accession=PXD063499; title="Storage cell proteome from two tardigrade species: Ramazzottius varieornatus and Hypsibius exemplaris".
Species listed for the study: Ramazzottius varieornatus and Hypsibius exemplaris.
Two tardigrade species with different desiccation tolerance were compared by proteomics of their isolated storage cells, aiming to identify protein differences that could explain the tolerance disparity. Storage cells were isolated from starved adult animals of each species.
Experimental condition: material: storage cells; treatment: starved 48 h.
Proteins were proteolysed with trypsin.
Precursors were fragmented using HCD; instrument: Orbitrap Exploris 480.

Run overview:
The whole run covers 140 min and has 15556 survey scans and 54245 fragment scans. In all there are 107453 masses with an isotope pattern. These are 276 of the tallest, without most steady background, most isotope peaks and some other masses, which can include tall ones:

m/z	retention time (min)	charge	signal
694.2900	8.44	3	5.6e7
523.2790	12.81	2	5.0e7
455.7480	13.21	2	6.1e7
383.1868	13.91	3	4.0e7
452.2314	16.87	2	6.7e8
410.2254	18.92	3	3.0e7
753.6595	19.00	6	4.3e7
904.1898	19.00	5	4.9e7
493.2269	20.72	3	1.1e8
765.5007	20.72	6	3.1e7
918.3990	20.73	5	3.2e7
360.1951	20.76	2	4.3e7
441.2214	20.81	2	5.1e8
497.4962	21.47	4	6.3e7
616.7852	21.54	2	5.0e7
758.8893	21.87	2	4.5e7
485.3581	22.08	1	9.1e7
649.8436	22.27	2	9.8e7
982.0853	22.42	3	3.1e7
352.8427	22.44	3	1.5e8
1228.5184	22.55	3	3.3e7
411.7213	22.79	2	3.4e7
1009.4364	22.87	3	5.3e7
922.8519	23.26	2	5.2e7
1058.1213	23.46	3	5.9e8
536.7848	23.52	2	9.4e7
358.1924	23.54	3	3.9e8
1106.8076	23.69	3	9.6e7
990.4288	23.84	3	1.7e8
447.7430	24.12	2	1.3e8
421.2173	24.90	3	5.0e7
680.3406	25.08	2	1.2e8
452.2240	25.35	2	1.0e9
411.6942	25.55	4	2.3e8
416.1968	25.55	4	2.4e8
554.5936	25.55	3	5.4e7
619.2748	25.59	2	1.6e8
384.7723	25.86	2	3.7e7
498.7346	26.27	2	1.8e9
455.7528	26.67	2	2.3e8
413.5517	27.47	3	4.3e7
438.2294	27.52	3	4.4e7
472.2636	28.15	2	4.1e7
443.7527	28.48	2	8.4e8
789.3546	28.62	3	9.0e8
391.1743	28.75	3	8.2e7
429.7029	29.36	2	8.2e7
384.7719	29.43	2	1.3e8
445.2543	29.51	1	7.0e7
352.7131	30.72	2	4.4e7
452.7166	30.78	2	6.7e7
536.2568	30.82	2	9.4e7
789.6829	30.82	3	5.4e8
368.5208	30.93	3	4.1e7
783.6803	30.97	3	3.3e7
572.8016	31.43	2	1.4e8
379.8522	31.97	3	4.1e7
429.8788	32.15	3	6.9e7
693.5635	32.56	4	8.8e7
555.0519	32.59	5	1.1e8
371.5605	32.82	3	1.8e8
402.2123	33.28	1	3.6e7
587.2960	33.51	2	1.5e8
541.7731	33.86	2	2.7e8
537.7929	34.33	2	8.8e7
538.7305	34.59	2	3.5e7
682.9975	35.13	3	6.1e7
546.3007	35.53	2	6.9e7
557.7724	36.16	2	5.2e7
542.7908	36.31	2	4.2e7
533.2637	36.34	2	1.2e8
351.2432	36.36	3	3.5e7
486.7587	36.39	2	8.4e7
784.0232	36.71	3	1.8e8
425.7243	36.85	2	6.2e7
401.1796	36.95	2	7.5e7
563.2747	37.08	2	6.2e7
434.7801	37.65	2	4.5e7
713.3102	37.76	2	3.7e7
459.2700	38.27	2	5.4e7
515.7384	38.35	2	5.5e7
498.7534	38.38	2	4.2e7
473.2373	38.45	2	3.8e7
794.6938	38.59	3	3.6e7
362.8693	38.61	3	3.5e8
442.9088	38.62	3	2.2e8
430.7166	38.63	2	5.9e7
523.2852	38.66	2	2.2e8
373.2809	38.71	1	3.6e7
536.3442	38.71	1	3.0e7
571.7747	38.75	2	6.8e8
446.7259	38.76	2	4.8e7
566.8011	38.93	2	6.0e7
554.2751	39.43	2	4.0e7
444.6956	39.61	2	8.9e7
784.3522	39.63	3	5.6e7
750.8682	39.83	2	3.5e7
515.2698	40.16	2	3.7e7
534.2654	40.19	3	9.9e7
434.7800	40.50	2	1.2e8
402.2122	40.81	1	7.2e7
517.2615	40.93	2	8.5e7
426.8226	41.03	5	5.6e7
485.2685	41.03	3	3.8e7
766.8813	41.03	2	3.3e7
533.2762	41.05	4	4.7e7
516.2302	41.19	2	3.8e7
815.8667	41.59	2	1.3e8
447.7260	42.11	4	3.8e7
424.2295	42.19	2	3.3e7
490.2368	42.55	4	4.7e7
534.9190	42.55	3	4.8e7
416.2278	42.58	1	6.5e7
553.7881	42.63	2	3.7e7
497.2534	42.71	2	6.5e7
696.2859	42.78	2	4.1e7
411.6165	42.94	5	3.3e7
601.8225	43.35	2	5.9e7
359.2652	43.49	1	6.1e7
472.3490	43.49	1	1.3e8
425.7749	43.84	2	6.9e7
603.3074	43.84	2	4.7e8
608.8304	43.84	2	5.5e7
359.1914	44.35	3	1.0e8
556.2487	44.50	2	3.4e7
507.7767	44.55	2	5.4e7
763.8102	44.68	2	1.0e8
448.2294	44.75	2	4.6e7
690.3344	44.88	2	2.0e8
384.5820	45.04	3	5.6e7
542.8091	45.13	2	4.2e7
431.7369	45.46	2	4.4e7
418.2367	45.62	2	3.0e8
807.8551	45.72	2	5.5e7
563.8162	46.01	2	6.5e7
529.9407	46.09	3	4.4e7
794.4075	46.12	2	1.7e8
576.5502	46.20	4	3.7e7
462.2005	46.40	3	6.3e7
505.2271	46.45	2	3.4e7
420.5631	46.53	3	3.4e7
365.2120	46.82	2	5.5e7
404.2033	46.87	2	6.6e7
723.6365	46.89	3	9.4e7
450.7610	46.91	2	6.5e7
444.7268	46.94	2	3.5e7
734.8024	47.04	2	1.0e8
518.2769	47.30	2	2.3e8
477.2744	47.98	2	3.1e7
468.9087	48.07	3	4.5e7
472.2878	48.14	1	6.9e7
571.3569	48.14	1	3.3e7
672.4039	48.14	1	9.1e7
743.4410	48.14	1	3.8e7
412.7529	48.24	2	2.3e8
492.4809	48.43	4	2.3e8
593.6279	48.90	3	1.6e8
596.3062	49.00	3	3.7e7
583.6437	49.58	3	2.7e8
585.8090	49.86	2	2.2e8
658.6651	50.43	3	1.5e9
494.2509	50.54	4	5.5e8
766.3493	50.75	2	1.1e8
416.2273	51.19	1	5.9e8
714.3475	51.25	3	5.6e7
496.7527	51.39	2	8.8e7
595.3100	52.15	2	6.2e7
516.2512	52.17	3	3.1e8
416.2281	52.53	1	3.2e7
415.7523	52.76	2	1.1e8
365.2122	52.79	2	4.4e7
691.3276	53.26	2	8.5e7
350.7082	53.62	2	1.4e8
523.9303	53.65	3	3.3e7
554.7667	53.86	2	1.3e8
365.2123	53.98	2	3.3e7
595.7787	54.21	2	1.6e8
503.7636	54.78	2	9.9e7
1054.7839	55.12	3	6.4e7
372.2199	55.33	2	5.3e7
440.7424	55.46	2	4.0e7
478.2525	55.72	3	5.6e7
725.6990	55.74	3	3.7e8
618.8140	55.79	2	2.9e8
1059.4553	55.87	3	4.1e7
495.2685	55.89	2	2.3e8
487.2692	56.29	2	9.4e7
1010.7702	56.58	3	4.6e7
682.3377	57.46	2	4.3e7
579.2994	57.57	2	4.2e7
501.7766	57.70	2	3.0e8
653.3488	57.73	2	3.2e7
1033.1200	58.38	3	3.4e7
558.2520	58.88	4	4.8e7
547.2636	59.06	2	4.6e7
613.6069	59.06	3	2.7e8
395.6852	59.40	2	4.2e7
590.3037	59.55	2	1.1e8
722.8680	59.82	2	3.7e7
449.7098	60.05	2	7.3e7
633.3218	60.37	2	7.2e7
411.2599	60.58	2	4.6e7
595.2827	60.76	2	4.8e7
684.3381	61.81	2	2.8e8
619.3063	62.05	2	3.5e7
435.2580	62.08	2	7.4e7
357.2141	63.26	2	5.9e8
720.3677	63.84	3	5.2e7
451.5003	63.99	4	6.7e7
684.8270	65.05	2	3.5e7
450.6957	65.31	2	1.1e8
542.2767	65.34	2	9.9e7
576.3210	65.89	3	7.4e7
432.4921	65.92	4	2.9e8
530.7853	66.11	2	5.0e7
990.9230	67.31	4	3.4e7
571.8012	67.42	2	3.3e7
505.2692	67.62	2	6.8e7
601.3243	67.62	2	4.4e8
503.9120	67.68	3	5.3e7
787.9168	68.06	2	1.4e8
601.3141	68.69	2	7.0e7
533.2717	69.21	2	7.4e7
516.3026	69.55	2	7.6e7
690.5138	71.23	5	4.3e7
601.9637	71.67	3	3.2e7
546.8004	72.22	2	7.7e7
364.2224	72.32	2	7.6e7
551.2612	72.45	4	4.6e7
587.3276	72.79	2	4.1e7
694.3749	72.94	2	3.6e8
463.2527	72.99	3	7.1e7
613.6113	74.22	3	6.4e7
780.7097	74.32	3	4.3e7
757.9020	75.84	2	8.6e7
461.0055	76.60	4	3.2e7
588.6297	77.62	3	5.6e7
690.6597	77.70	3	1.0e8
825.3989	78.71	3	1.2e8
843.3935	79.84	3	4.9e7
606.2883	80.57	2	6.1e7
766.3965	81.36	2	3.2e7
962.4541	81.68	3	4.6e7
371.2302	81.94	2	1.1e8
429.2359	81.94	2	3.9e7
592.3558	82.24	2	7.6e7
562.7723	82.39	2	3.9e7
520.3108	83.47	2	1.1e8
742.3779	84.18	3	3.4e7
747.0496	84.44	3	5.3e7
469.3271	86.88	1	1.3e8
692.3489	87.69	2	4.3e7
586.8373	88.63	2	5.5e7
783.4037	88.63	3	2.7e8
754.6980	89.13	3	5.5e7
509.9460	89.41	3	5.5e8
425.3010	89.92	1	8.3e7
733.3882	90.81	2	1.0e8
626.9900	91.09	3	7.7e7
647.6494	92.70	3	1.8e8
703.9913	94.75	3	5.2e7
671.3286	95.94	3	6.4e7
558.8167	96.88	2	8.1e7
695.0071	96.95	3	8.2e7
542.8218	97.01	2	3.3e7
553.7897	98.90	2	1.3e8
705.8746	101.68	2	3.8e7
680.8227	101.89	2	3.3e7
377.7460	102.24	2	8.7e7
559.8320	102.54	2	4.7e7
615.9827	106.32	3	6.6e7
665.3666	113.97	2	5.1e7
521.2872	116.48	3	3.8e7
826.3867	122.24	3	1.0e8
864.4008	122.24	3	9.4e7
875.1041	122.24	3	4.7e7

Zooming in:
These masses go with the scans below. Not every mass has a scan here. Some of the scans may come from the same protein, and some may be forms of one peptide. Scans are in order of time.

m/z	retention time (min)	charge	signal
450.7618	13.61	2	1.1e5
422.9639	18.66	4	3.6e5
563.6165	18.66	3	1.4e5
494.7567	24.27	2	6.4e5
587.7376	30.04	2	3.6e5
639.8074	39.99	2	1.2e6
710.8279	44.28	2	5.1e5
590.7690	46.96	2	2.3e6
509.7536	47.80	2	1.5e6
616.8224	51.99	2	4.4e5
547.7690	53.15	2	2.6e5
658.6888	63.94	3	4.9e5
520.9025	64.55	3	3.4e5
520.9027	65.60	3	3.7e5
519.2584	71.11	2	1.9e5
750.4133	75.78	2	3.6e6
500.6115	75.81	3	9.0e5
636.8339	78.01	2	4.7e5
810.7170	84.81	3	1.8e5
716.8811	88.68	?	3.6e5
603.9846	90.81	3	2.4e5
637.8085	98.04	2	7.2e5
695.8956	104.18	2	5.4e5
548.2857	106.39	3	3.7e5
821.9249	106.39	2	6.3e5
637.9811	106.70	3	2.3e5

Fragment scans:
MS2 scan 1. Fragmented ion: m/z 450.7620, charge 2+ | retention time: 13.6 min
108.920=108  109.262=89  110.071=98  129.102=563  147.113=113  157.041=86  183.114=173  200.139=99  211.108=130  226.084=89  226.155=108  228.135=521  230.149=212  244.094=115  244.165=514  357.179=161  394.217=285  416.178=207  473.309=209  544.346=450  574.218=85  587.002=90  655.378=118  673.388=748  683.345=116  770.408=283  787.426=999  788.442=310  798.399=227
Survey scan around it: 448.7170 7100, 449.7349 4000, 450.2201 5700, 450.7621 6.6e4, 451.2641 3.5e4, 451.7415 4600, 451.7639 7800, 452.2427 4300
Peptide call: INEATKPK
How sure: very strong
Matched peaks: y1-H2O = 129.102; y1 = 147.113; a2 = 200.139; b2-NH3 = 211.108; int. NE-H2O = 226.084; y2-H2O = 226.155; b2 = 228.135; int. TK = 230.149; int. NE = 244.094; y2 = 244.165; b3 = 357.179; y7^2 = 394.217; int. NEAT = 416.178; y4 = 473.309; y5 = 544.346; y6-H2O = 655.378; y6 = 673.388; y7-NH3 = 770.408; y7 = 787.426

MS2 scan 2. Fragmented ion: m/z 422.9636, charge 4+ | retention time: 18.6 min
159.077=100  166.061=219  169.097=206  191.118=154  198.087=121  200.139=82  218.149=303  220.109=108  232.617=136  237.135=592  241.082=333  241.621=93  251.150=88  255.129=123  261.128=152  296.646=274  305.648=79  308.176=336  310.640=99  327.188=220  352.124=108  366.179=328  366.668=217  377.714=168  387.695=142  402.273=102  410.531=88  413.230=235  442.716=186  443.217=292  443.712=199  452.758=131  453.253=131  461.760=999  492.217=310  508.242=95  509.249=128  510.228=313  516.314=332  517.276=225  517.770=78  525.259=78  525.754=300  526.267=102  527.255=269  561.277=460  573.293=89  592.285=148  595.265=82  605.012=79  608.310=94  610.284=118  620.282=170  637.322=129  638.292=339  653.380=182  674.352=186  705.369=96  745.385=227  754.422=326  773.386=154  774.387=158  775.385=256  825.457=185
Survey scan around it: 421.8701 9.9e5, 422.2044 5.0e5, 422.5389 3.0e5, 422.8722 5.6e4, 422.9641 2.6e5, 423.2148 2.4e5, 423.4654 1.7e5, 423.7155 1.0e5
Peptide call: VHEGSQEPATHNALAK
How sure: very strong
Matched peaks: int. PA = 169.097; y2-H2O = 200.139; y2 = 218.149; b2 = 237.135; y9^3 = 308.176; b6-H2O^2 = 310.640; y6^2 = 327.188; b3 = 366.179; y7^2 = 377.714; y4 = 402.273; y8^2 = 413.230; y9-H2O^2 = 452.758; y9-NH3^2 = 453.253; y9^2 = 461.760; b5-H2O = 492.217; b5 = 510.228; y5 = 516.314; y10-H2O^2 = 517.276; y10-NH3^2 = 517.770; int. PATHNA = 592.285; b6-H2O = 620.282; b6 = 638.292; y6 = 653.380; y7 = 754.422; y8 = 825.457

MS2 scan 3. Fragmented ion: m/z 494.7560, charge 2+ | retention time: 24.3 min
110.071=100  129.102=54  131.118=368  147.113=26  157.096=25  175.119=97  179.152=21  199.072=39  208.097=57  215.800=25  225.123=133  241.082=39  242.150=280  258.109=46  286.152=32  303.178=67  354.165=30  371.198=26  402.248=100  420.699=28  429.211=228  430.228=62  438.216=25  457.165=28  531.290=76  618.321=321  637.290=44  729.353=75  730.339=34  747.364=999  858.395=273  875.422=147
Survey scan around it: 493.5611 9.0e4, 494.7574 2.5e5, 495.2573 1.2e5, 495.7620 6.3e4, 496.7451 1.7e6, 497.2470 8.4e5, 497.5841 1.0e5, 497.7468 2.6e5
Peptide call: LQESEVQR
How sure: very strong
Matched peaks: y1 = 175.119; b2-NH3 = 225.123; b2 = 242.150; int. QE = 258.109; y2-NH3 = 286.152; y2 = 303.178; b3-NH3 = 354.165; y3 = 402.248; y7-H2O^2 = 429.211; y7^2 = 438.216; y4 = 531.290; y5 = 618.321; y6-H2O = 729.353; y6-NH3 = 730.339; y6 = 747.364; y7-NH3 = 858.395; y7 = 875.422

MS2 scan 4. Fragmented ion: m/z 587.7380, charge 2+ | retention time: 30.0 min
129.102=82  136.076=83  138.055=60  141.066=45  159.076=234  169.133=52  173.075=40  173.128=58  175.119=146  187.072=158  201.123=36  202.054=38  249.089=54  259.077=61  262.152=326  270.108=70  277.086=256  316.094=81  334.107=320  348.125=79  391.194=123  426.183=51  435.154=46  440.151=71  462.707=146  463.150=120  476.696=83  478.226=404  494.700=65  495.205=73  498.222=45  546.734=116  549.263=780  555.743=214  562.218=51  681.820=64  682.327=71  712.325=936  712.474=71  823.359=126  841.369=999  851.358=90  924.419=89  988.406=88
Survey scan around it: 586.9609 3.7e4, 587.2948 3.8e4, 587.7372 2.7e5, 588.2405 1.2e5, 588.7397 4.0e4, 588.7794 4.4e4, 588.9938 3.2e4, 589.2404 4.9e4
Peptide call: DAM[Oxidation]EYASESR
How sure: very strong
Matched peaks: Imm-Y = 136.076; a2 = 159.076; y1 = 175.119; b2 = 187.072; int. M[Oxidation]E-CO = 249.089; int. M[Oxidation]E-H2O = 259.077; y2 = 262.152; b3-CH4SO = 270.108; int. M[Oxidation]E = 277.086; b3-H2O = 316.094; b3 = 334.107; int. AM[Oxidation]E = 348.125; y3 = 391.194; a4 = 435.154; int. M[Oxidation]EY = 440.151; b4 = 463.150; y4 = 478.226; y5 = 549.263; b5-CH4SO = 562.218; y6 = 712.325; y7-H2O = 823.359; y7 = 841.369; y8 = 988.406

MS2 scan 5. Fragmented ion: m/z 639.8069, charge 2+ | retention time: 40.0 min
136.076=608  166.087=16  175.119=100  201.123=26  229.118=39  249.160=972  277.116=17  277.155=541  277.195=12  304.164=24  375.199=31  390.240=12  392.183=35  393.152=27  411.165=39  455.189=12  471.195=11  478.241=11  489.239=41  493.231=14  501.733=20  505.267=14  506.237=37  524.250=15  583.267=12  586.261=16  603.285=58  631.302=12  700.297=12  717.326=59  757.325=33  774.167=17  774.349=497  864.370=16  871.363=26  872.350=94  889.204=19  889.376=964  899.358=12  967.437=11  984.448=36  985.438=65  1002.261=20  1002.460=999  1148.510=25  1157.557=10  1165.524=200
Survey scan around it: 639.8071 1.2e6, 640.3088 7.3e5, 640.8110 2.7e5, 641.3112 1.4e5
Peptide call: IYIDGNNNAER
How sure: very strong
Matched peaks: Imm-Y = 136.076; y1 = 175.119; int. ID-CO = 201.123; int. ID = 229.118; a2 = 249.160; b2 = 277.155; y2 = 304.164; y3 = 375.199; b3 = 390.240; int. YID = 392.183; y4 = 489.239; y9^2 = 501.733; b4 = 505.267; y10^2 = 583.267; y5-NH3 = 586.261; y5 = 603.285; y6-NH3 = 700.297; y6 = 717.326; y7-NH3 = 757.325; y7 = 774.349; y8-H2O = 871.363; y8-NH3 = 872.350; y8 = 889.376; y9-H2O = 984.448; y9-NH3 = 985.438; y9 = 1002.460; y10 = 1165.524

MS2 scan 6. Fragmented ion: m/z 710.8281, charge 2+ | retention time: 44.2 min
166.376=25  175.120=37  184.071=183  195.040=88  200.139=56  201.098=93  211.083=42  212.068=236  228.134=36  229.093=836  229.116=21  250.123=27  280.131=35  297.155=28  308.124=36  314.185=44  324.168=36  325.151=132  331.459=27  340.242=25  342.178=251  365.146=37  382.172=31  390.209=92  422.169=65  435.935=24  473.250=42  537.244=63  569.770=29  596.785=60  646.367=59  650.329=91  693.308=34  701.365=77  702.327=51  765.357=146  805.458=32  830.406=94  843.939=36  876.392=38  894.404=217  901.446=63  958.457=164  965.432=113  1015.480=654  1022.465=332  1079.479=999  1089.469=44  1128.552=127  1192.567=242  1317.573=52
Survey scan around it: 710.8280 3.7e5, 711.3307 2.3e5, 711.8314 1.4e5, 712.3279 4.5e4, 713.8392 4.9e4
Peptide call: NNLGGAEDLM[Oxidation]SQR
How sure: very strong
Matched peaks: y1 = 175.120; int. NL-CO = 200.139; a2 = 201.098; b2-H2O = 211.083; b2-NH3 = 212.068; int. NL = 228.134; b2 = 229.093; a3 = 314.185; b3-H2O = 324.168; b3-NH3 = 325.151; b3 = 342.178; b4-NH3 = 382.172; y3 = 390.209; y4-CH4SO = 473.250; y4 = 537.244; y11^2 = 596.785; y5 = 650.329; y6 = 765.357; y7-CH4SO = 830.406; y7-H2O = 876.392; y7 = 894.404; y9-CH4SO = 958.457; y8 = 965.432; y10-CH4SO = 1015.480; y9 = 1022.465; y10 = 1079.479; y11 = 1192.567

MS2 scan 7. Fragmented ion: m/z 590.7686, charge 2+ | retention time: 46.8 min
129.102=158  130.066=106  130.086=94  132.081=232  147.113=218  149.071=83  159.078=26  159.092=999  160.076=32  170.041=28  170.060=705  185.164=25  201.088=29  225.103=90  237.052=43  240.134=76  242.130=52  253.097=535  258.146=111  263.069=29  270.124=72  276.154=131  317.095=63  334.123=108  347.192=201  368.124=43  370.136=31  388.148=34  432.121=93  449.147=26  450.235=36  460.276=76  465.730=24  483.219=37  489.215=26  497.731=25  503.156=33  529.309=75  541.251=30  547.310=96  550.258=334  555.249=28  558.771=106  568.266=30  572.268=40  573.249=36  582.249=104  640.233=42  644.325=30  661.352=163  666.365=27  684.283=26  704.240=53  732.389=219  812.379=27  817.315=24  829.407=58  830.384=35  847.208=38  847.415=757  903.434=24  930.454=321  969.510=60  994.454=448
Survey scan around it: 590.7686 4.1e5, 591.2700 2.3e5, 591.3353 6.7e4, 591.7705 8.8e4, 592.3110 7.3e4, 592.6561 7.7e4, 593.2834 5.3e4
Peptide call: WM[Oxidation]DANSLAEK
How sure: very strong
Matched peaks: y1-H2O = 129.102; y1-NH3 = 130.086; y1 = 147.113; Imm-W = 159.092; int. AE = 201.088; y2-H2O = 258.146; int. M[Oxidation]D = 263.069; b2-CH4SO = 270.124; y2 = 276.154; b2 = 334.123; y3 = 347.192; int. DANS = 388.148; b3 = 449.147; y4 = 460.276; y9-CH4SO^2 = 465.730; y9-NH3^2 = 489.215; y9^2 = 497.731; y5 = 547.310; precursor-CH4SO^2 = 558.771; precursor-NH3^2 = 582.249; y6-NH3 = 644.325; y6 = 661.352; b6-NH3 = 704.240; y7 = 732.389; b7-NH3 = 817.315; y8-H2O = 829.407; y8-NH3 = 830.384; y8 = 847.415; y9-CH4SO = 930.454; y9 = 994.454

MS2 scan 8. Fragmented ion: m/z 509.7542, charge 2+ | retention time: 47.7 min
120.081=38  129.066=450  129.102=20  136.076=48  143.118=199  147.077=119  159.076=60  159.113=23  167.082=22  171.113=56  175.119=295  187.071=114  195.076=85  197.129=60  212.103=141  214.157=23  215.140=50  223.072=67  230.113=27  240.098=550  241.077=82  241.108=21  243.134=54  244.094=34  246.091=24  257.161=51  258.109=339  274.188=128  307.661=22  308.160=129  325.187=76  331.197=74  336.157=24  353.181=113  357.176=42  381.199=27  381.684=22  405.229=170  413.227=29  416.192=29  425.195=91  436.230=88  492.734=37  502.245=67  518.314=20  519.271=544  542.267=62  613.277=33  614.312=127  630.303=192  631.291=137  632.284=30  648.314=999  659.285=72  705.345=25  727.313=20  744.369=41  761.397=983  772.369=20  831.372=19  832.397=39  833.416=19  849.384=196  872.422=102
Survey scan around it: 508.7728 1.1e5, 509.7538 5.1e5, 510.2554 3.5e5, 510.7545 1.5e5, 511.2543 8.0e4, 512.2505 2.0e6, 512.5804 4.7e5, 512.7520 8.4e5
Peptide call: EQIENMVR
How sure: very strong
Matched peaks: y1 = 175.119; int. IE-CO = 215.140; a2 = 230.113; b2-H2O = 240.098; int. IE = 243.134; int. EN = 244.094; int. NM = 246.091; y2-NH3 = 257.161; b2 = 258.109; y2 = 274.188; b3-H2O = 353.181; int. IEN = 357.176; y6^2 = 381.199; y3 = 405.229; y7-H2O^2 = 436.230; y4-NH3 = 502.245; y4 = 519.271; y5-H2O = 630.303; y5-NH3 = 631.291; y5 = 648.314; b6-H2O = 727.313; y6-NH3 = 744.369; y6 = 761.397; y7-NH3 = 872.422

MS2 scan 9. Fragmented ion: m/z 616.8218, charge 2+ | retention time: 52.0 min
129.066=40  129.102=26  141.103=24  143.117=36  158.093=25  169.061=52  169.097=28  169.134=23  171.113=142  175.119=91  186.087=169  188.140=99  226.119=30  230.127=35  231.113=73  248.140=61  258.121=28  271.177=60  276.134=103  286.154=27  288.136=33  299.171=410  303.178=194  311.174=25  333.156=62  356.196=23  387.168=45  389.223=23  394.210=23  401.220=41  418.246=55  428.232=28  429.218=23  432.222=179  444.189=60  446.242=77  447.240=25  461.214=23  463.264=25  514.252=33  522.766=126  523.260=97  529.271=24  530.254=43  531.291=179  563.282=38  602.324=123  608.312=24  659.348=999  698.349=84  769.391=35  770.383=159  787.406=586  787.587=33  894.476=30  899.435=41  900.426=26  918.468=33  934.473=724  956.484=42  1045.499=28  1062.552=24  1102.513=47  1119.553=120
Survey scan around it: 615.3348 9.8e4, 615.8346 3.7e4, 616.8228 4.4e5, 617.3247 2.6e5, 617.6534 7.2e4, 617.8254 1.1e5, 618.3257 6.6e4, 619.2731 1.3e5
Peptide call: LGQFQGAVEGAR
How sure: very strong
Matched peaks: int. GA = 129.066; a2 = 143.117; y1-NH3 = 158.093; b2 = 171.113; y1 = 175.119; int. GQ = 186.087; int. QF-CO = 248.140; a3 = 271.177; int. QF = 276.134; y3-NH3 = 286.154; b3 = 299.171; y3 = 303.178; int. GQF = 333.156; int. QGAV = 356.196; y8^2 = 394.210; a4 = 418.246; b4-H2O = 428.232; b4-NH3 = 429.218; y4 = 432.222; b4 = 446.242; int. GQFQ = 461.214; y10-H2O^2 = 522.766; y10-NH3^2 = 523.260; y5 = 531.291; y6 = 602.324; precursor-NH3^2 = 608.312; y7 = 659.348; y8-H2O = 769.391; y8-NH3 = 770.383; y8 = 787.406; y9 = 934.473; y10-NH3 = 1045.499; y11 = 1119.553

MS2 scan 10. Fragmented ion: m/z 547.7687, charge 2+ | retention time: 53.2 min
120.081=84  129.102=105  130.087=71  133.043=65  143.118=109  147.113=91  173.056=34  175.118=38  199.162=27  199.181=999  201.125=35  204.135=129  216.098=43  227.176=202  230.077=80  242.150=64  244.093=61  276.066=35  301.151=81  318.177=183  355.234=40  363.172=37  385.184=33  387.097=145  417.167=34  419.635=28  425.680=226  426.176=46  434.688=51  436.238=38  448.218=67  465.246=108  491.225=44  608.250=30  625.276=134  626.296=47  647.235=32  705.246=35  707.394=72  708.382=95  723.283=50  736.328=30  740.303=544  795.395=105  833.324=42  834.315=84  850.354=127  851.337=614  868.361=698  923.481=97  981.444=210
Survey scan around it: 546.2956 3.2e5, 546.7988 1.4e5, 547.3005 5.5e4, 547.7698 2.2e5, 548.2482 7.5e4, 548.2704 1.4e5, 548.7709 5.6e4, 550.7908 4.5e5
Peptide call: LLQDC[Carbamidomethyl]FNGK
How sure: very strong
Matched peaks: Imm-F = 120.081; y1-H2O = 129.102; y1-NH3 = 130.087; Imm-C(cam) = 133.043; y1 = 147.113; a2 = 199.181; y2 = 204.135; int. QD-CO = 216.098; b2 = 227.176; int. LQ = 242.150; int. QD = 244.093; int. DC[Carbamidomethyl] = 276.066; y3-NH3 = 301.151; y3 = 318.177; b3 = 355.234; y7-H2O^2 = 425.680; y7^2 = 434.688; y4-NH3 = 448.218; y4 = 465.246; y8^2 = 491.225; y5-NH3 = 608.250; y5 = 625.276; y6-NH3 = 723.283; y6 = 740.303; y7-H2O = 850.354; y7-NH3 = 851.337; y7 = 868.361; y8 = 981.444

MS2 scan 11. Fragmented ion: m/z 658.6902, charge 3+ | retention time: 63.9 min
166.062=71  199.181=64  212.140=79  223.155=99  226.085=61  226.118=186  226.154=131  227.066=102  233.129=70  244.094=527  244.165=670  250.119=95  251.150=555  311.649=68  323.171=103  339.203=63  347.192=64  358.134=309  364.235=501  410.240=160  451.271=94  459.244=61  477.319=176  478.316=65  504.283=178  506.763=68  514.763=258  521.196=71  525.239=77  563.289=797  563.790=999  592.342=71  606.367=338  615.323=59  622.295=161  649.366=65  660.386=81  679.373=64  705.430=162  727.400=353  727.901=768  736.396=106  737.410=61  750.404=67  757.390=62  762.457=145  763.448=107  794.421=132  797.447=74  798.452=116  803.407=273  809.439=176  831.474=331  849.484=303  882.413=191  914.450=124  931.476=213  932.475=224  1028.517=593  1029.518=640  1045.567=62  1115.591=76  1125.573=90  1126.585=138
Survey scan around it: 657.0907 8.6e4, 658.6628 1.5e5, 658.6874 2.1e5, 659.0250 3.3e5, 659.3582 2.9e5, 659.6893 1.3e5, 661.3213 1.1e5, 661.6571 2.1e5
Peptide call: LHIIEVGSPPQGNQPYPK
How sure: strong
Matched peaks: a2 = 223.155; int. PQ = 226.118; y2-H2O = 226.154; y2 = 244.165; b2 = 251.150; int. PPQ = 323.171; b3 = 364.235; b4 = 477.319; y4 = 504.283; y9^2 = 514.763; int. PQGNQ = 525.239; y10^2 = 563.289; y10^2+i = 563.790; b5 = 606.367; int. PPQGNQ = 622.295; b6 = 705.430; b7 = 762.457; y7 = 803.407; b8-H2O = 831.474; b8 = 849.484; y9 = 1028.517; y9+i = 1029.518; y10 = 1125.573

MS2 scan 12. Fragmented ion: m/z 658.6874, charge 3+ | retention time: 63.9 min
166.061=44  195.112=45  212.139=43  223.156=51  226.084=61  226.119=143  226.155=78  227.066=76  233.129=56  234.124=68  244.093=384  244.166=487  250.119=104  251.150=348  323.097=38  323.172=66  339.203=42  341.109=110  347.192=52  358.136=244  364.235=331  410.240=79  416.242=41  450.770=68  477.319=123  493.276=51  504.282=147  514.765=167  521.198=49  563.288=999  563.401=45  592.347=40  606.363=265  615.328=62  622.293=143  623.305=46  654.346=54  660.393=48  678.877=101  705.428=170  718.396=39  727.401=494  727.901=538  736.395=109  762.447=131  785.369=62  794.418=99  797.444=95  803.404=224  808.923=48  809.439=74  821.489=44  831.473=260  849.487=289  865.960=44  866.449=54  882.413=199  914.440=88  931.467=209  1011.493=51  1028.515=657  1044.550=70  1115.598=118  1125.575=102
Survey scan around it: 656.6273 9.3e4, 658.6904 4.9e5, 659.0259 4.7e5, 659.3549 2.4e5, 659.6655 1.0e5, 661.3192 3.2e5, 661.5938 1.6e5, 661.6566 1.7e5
The same precursor as scan 11 and at about the same time. The peaks in common include scan 11's b8, y2, y4, y7, y9, y9^2, y10 and y10^2.
Peptide call: LHIIEVGSPPQGNQPYPK
How sure: very strong
Matched peaks: int. PP = 195.112; a2 = 223.156; int. PQ = 226.119; y2-H2O = 226.155; y2 = 244.166; b2 = 251.150; int. PPQ = 323.172; b3 = 364.235; b8-H2O^2 = 416.242; b4 = 477.319; int. HIIE = 493.276; y4 = 504.282; y9^2 = 514.765; y10^2 = 563.288; b5 = 606.363; int. PPQGNQ = 622.293; b6 = 705.428; b7 = 762.447; y7 = 803.404; a8 = 821.489; b8-H2O = 831.473; b8 = 849.487; y8-NH3 = 914.440; y8 = 931.467; y9-NH3 = 1011.493; y9 = 1028.515; y10 = 1125.575

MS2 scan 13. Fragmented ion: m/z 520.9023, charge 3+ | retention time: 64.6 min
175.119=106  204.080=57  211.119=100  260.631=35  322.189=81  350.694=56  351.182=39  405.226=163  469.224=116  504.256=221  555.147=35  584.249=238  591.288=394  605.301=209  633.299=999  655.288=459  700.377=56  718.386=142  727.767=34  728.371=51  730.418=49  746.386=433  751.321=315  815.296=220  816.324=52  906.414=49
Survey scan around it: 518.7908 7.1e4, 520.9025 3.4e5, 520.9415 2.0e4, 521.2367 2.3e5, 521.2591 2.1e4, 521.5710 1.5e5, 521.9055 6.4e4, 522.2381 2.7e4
Peptide call: ARFEELC[Carbamidomethyl]ADM[Oxidation]FR
How sure: very strong
Matched peaks: y1 = 175.119; b2-NH3 = 211.119; y2 = 322.189; y3-CH4SO = 405.226; y3 = 469.224; b4 = 504.256; y4 = 584.249; y5-CH4SO = 591.288; a5 = 605.301; b5 = 633.299; y5 = 655.288; a6 = 718.386; b6-H2O = 728.371; b6 = 746.386; y6-CH4SO = 751.321; b7 = 906.414

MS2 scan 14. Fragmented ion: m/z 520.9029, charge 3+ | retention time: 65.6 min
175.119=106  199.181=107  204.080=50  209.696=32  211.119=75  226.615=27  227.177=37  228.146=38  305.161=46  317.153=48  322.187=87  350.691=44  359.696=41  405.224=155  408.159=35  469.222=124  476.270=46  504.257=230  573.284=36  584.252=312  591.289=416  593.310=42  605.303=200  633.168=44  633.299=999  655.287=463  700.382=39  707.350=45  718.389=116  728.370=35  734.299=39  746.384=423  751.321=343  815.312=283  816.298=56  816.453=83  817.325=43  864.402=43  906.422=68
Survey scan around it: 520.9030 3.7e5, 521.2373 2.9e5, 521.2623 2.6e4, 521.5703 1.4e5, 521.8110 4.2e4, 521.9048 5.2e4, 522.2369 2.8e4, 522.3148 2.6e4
Same precursor as scan 13. Recurring here: that scan's b5, b6, b7, y1, y2, y3, y4 and y5.
Peptide call: ARFEELC[Carbamidomethyl]ADM[Oxidation]FR
How sure: very strong
Matched peaks: y1 = 175.119; b2-NH3 = 211.119; b2 = 228.146; y2-NH3 = 305.161; b5^2 = 317.153; y2 = 322.187; y3-CH4SO = 405.224; y6^2 = 408.159; y3 = 469.222; b4 = 504.257; y4 = 584.252; y5-CH4SO = 591.289; a5 = 605.303; b5 = 633.299; y5 = 655.287; a6 = 718.389; b6-H2O = 728.370; b6 = 746.384; y6-CH4SO = 751.321; y6 = 815.312; y7-CH4SO = 864.402; b7 = 906.422

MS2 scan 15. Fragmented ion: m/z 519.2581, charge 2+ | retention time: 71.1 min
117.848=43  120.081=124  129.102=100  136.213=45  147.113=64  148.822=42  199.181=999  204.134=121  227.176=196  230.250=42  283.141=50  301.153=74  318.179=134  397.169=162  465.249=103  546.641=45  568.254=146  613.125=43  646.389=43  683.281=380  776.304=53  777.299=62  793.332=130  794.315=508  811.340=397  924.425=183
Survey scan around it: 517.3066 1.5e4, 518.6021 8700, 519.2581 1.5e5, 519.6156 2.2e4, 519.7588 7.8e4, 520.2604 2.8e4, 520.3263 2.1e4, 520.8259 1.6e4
Compared with scan 10, the neutral mass is about 57.02 Da lighter. Recurring here: that scan's b2, y1, y2, y3 and y4. Shifted by that mass: that scan's y5 to 568.254, y6 to 683.281, y7 to 811.340, y8 to 924.425.
Peptide call: LLQDCFNGK
How sure: very strong
Matched peaks: Imm-F = 120.081; y1-H2O = 129.102; y1 = 147.113; a2 = 199.181; y2 = 204.134; b2 = 227.176; y3-NH3 = 301.153; y3 = 318.179; y7-H2O^2 = 397.169; y4 = 465.249; y5 = 568.254; y6 = 683.281; y7-H2O = 793.332; y7-NH3 = 794.315; y7 = 811.340; y8 = 924.425

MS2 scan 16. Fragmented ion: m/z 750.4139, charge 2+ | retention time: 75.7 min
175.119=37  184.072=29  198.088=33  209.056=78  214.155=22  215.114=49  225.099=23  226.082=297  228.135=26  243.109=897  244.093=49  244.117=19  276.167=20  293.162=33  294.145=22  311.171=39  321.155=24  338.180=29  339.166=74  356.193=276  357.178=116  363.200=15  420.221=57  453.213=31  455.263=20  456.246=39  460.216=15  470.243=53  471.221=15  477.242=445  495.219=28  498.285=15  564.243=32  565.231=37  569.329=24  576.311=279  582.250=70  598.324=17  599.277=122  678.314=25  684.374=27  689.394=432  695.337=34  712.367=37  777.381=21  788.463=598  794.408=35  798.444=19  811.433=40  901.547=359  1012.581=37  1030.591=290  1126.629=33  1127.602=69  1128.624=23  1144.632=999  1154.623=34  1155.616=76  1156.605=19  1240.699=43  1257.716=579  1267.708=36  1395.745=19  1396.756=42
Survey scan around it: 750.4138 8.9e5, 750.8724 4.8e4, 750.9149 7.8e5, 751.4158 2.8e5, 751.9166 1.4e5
Peptide call: NQINEIVLVGGSTR
How sure: very strong
Matched peaks: y1 = 175.119; a2 = 215.114; b2-H2O = 225.099; b2-NH3 = 226.082; int. IN = 228.135; b2 = 243.109; int. NE = 244.093; y2 = 276.167; b3-H2O = 338.180; b3-NH3 = 339.166; b3 = 356.193; int. INE = 357.178; y3 = 363.200; y4 = 420.221; b4-NH3 = 453.213; int. NEIV = 456.246; y5-NH3 = 460.216; y5 = 477.242; y6 = 576.311; b5-NH3 = 582.250; b5 = 599.277; y7 = 689.394; b6-NH3 = 695.337; b6 = 712.367; y8 = 788.463; b7-NH3 = 794.408; b7 = 811.433; y9 = 901.547; y10-H2O = 1012.581; y10 = 1030.591; y11-H2O = 1126.629; y11-NH3 = 1127.602; y11 = 1144.632; y12-NH3 = 1240.699; y12 = 1257.716

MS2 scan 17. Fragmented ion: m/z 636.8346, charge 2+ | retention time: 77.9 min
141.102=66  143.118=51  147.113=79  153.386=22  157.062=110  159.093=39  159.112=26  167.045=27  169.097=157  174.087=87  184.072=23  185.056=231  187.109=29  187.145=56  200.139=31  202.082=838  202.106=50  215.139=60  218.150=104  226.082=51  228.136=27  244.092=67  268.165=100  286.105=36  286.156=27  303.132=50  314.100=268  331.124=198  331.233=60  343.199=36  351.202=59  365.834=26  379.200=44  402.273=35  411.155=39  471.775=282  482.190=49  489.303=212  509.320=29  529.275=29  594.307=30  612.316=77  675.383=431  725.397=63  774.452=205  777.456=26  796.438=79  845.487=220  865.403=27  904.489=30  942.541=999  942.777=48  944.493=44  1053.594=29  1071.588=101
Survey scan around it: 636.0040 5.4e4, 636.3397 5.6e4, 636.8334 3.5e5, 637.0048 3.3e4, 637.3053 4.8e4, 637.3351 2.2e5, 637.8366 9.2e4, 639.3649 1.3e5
Peptide call: SNEPAVWSALAK
How sure: very strong
Matched peaks: int. PA-CO = 141.102; y1 = 147.113; Imm-W = 159.093; int. PA = 169.097; a2 = 174.087; b2-H2O = 184.072; b2-NH3 = 185.056; y2-H2O = 200.139; b2 = 202.082; y2 = 218.150; int. NE-H2O = 226.082; int. NE = 244.092; int. PAV = 268.165; int. VW = 286.156; a3 = 303.132; b3-NH3 = 314.100; b3 = 331.124; y3 = 331.233; int. SALA = 343.199; y4 = 402.273; b4-NH3 = 411.155; y9^2 = 471.775; b5-NH3 = 482.190; y5 = 489.303; int. PAVWSA = 612.316; y6 = 675.383; y7 = 774.452; y8 = 845.487; y9 = 942.541; y10 = 1071.588

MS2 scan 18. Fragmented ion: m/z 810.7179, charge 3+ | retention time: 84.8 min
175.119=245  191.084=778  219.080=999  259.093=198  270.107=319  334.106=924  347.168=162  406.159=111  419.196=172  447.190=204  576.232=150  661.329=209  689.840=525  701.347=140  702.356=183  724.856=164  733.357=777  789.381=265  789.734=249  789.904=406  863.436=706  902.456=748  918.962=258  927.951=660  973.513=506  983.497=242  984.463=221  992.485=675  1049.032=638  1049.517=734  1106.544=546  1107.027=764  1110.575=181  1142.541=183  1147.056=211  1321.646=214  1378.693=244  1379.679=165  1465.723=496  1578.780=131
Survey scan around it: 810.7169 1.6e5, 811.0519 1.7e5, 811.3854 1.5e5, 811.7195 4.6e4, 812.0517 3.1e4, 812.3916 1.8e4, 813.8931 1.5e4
Peptide call: M[Oxidation]ADLEEFISGPNHASIQQVGDR
How sure: very strong
Matched peaks: y1 = 175.119; a2 = 191.084; b2 = 219.080; int. EE = 259.093; b3-CH4SO = 270.107; b3 = 334.106; y3 = 347.168; int. EEF = 406.159; a4 = 419.196; b4 = 447.190; b5 = 576.232; y12^2 = 661.329; y13^2 = 689.840; y6 = 702.356; y14-NH3^2 = 724.856; y14^2 = 733.357; precursor-CH4SO^3 = 789.381; y15^2 = 789.904; y16^2 = 863.436; y8 = 902.456; y17-H2O^2 = 918.962; y17^2 = 927.951; y9 = 973.513; b18-NH3^2 = 984.463; y18^2 = 992.485; y19^2 = 1049.032; y20^2 = 1106.544; y10 = 1110.575; b11-CH4SO = 1142.541; y12 = 1321.646; y13 = 1378.693; y14 = 1465.723; y15 = 1578.780

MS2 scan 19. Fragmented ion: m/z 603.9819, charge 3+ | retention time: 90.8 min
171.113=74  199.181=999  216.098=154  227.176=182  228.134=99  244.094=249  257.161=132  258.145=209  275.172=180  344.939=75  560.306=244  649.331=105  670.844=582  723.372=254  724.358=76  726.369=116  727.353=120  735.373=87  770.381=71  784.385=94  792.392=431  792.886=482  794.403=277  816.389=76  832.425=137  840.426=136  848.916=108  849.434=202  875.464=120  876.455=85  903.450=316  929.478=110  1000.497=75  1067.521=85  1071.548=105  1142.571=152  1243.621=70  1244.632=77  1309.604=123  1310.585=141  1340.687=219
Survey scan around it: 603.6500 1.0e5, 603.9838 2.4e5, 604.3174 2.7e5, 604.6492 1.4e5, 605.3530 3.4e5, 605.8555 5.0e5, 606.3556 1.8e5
Peptide call: no reliable match

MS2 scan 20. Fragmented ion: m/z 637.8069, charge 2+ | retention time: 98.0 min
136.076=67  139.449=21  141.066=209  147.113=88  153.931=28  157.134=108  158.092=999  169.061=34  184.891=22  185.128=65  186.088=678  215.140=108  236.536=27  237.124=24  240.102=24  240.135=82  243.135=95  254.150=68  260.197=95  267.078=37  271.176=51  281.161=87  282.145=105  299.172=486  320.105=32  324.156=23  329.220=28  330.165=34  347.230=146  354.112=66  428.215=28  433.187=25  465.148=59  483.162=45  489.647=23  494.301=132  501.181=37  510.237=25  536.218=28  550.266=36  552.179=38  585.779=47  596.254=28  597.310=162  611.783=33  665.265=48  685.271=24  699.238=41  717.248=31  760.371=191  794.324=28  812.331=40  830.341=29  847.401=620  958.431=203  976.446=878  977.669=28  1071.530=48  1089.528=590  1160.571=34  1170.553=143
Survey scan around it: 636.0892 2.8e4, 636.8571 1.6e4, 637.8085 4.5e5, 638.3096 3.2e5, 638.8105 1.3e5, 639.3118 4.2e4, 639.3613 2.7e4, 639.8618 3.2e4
Peptide call: NALESYCFSIK
How sure: very strong
Matched peaks: Imm-Y = 136.076; y1 = 147.113; int. AL-CO = 157.134; a2 = 158.092; b2-NH3 = 169.061; int. AL = 185.128; b2 = 186.088; int. LE-CO = 215.140; int. LE = 243.135; y2 = 260.197; int. YC = 267.078; a3 = 271.176; b3-H2O = 281.161; b3-NH3 = 282.145; b3 = 299.172; y3-H2O = 329.220; int. LES = 330.165; y3 = 347.230; int. SYC = 354.112; b4 = 428.215; y4 = 494.301; int. SYCF = 501.181; y5 = 597.310; y6 = 760.371; y7 = 847.401; y8-H2O = 958.431; y8 = 976.446; y9-H2O = 1071.530; y9 = 1089.528; y10 = 1160.571

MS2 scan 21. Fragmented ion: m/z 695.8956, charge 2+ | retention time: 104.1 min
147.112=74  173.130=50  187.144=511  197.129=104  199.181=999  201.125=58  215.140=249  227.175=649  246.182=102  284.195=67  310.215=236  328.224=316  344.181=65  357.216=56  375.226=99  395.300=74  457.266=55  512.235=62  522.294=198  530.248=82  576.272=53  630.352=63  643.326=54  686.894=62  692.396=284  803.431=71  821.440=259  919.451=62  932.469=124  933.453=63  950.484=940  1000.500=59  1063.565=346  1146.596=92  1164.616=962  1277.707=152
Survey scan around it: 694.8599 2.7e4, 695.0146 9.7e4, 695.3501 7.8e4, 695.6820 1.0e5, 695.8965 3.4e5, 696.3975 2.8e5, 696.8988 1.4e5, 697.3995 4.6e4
Peptide call: ILTIEEGIFEVK
How sure: very strong
Matched peaks: y1 = 147.112; int. LT-CO = 187.144; int. LT-H2O = 197.129; a2 = 199.181; int. LT = 215.140; b2 = 227.175; y2 = 246.182; b3-H2O = 310.215; b3 = 328.224; int. TIE = 344.181; y3-H2O = 357.216; y3 = 375.226; int. LTIE = 457.266; y4 = 522.294; y11-H2O^2 = 630.352; precursor-H2O^2 = 686.894; y6 = 692.396; y7-H2O = 803.431; y7 = 821.440; y8-H2O = 932.469; y8-NH3 = 933.453; y8 = 950.484; y9 = 1063.565; y10-H2O = 1146.596; y10 = 1164.616; y11 = 1277.707

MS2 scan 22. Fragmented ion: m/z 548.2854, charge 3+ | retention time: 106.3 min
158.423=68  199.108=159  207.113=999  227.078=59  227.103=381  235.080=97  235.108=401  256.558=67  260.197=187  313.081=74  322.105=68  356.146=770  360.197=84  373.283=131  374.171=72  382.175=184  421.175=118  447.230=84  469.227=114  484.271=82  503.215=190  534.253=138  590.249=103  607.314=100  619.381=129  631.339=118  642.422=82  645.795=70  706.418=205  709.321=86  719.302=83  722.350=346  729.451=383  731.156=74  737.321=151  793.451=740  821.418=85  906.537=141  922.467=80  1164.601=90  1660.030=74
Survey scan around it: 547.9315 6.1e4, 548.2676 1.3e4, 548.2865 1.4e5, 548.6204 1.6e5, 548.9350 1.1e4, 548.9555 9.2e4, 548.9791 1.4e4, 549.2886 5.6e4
Peptide call: SFFPEEISSM[Oxidation]VLIK
How sure: very strong
Matched peaks: int. PE-CO = 199.108; a2 = 207.113; int. PE = 227.103; b2 = 235.108; y2 = 260.197; int. SSM[Oxidation] = 322.105; int. PEE = 356.146; int. M[Oxidation]VL = 360.197; y3 = 373.283; int. FPE = 374.171; b3 = 382.175; int. SSM[Oxidation]V = 421.175; int. SM[Oxidation]VL = 447.230; int. PEEI = 469.227; int. FPEE = 503.215; y5 = 619.381; y11^2 = 631.339; y6-CH4SO = 642.422; y6 = 706.418; a6 = 709.321; b6-H2O = 719.302; y7-CH4SO = 729.451; b6 = 737.321; y7 = 793.451; y8 = 906.537; y10 = 1164.601

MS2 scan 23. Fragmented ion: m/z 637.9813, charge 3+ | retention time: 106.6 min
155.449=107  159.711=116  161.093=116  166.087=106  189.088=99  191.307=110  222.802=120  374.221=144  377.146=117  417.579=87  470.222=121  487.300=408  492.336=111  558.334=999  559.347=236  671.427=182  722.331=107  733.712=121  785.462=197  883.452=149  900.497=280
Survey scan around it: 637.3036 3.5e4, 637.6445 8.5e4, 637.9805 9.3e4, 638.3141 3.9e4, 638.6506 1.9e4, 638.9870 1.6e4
Peptide call: TSIDAFDNFDNIALAQR with an M+1 precursor
How sure: strong
Matched peaks: a2 = 161.093; b2 = 189.088; y3 = 374.221; int. FDN = 377.146; b5-H2O = 470.222; y4 = 487.300; y5 = 558.334; y6 = 671.427; y7 = 785.462; y8-NH3 = 883.452; y8 = 900.497

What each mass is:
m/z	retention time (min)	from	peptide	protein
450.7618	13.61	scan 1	INEATKPK	HSP70-12 (A0A1D1VNM2)
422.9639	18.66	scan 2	VHEGSQEPATHNALAK	Clathrin heavy chain (A0A1D1W0K7)
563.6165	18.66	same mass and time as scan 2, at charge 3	VHEGSQEPATHNALAK	Clathrin heavy chain (A0A1D1W0K7)
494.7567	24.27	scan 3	LQESEVQR	Clathrin heavy chain (A0A1D1W0K7)
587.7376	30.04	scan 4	DAM[Oxidation]EYASESR	Clathrin heavy chain (A0A1D1W0K7)
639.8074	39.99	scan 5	IYIDGNNNAER	Clathrin heavy chain (A0A1D1W0K7)
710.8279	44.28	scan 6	NNLGGAEDLM[Oxidation]SQR	Clathrin heavy chain (A0A1D1W0K7)
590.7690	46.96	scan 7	WM[Oxidation]DANSLAEK	HSP70-12 (A0A1D1VNM2)
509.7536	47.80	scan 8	EQIENMVR	HSP70-12 (A0A1D1VNM2)
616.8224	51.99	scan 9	LGQFQGAVEGAR	Clathrin heavy chain (A0A1D1W0K7)
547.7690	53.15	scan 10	LLQDC[Carbamidomethyl]FNGK	HSP70-12 (A0A1D1VNM2)
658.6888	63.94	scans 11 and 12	LHIIEVGSPPQGNQPYPK	Clathrin heavy chain (A0A1D1W0K7)
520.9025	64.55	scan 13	ARFEELC[Carbamidomethyl]ADM[Oxidation]FR	HSP70-12 (A0A1D1VNM2)
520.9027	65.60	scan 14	ARFEELC[Carbamidomethyl]ADM[Oxidation]FR	HSP70-12 (A0A1D1VNM2)
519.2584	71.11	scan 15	LLQDCFNGK	HSP70-12 (A0A1D1VNM2)
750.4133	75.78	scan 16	NQINEIVLVGGSTR	HSP70-12 (A0A1D1VNM2)
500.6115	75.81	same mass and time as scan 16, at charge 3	NQINEIVLVGGSTR	HSP70-12 (A0A1D1VNM2)
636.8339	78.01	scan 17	SNEPAVWSALAK	Clathrin heavy chain (A0A1D1W0K7)
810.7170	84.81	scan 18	M[Oxidation]ADLEEFISGPNHASIQQVGDR	Clathrin heavy chain (A0A1D1W0K7)
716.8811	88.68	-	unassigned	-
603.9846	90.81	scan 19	unassigned	-
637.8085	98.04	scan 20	NALESYCFSIK	HSP70-12 (A0A1D1VNM2)
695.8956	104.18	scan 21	ILTIEEGIFEVK	HSP70-12 (A0A1D1VNM2)
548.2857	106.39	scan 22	SFFPEEISSM[Oxidation]VLIK	HSP70-12 (A0A1D1VNM2)
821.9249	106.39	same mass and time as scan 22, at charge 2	SFFPEEISSM[Oxidation]VLIK	HSP70-12 (A0A1D1VNM2)
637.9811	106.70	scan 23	TSIDAFDNFDNIALAQR with an M+1 precursor	Clathrin heavy chain (A0A1D1W0K7)

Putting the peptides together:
- Scans 1, 7, 8, 10, 13, 14, 15, 16, 20, 21 and 22: 9 peptides of HSP70-12 (RvY_12994-1, A0A1D1VNM2). These scans cover residues 95-102, 113-126, 209-220, 300-311, 329-342, 349-357, 513-520, 540-550 and 580-589 of its 650 residues.
- Scans 2, 3, 4, 5, 6, 9, 11, 12, 17, 18 and 23: 10 peptides of Clathrin heavy chain (RvY_15748-1, A0A1D1W0K7). These scans cover residues 235-252, 362-374, 873-899, 1109-1120, 1190-1211, 1241-1252, 1489-1505, 1543-1552 and 1620-1627 of its 1694 residues.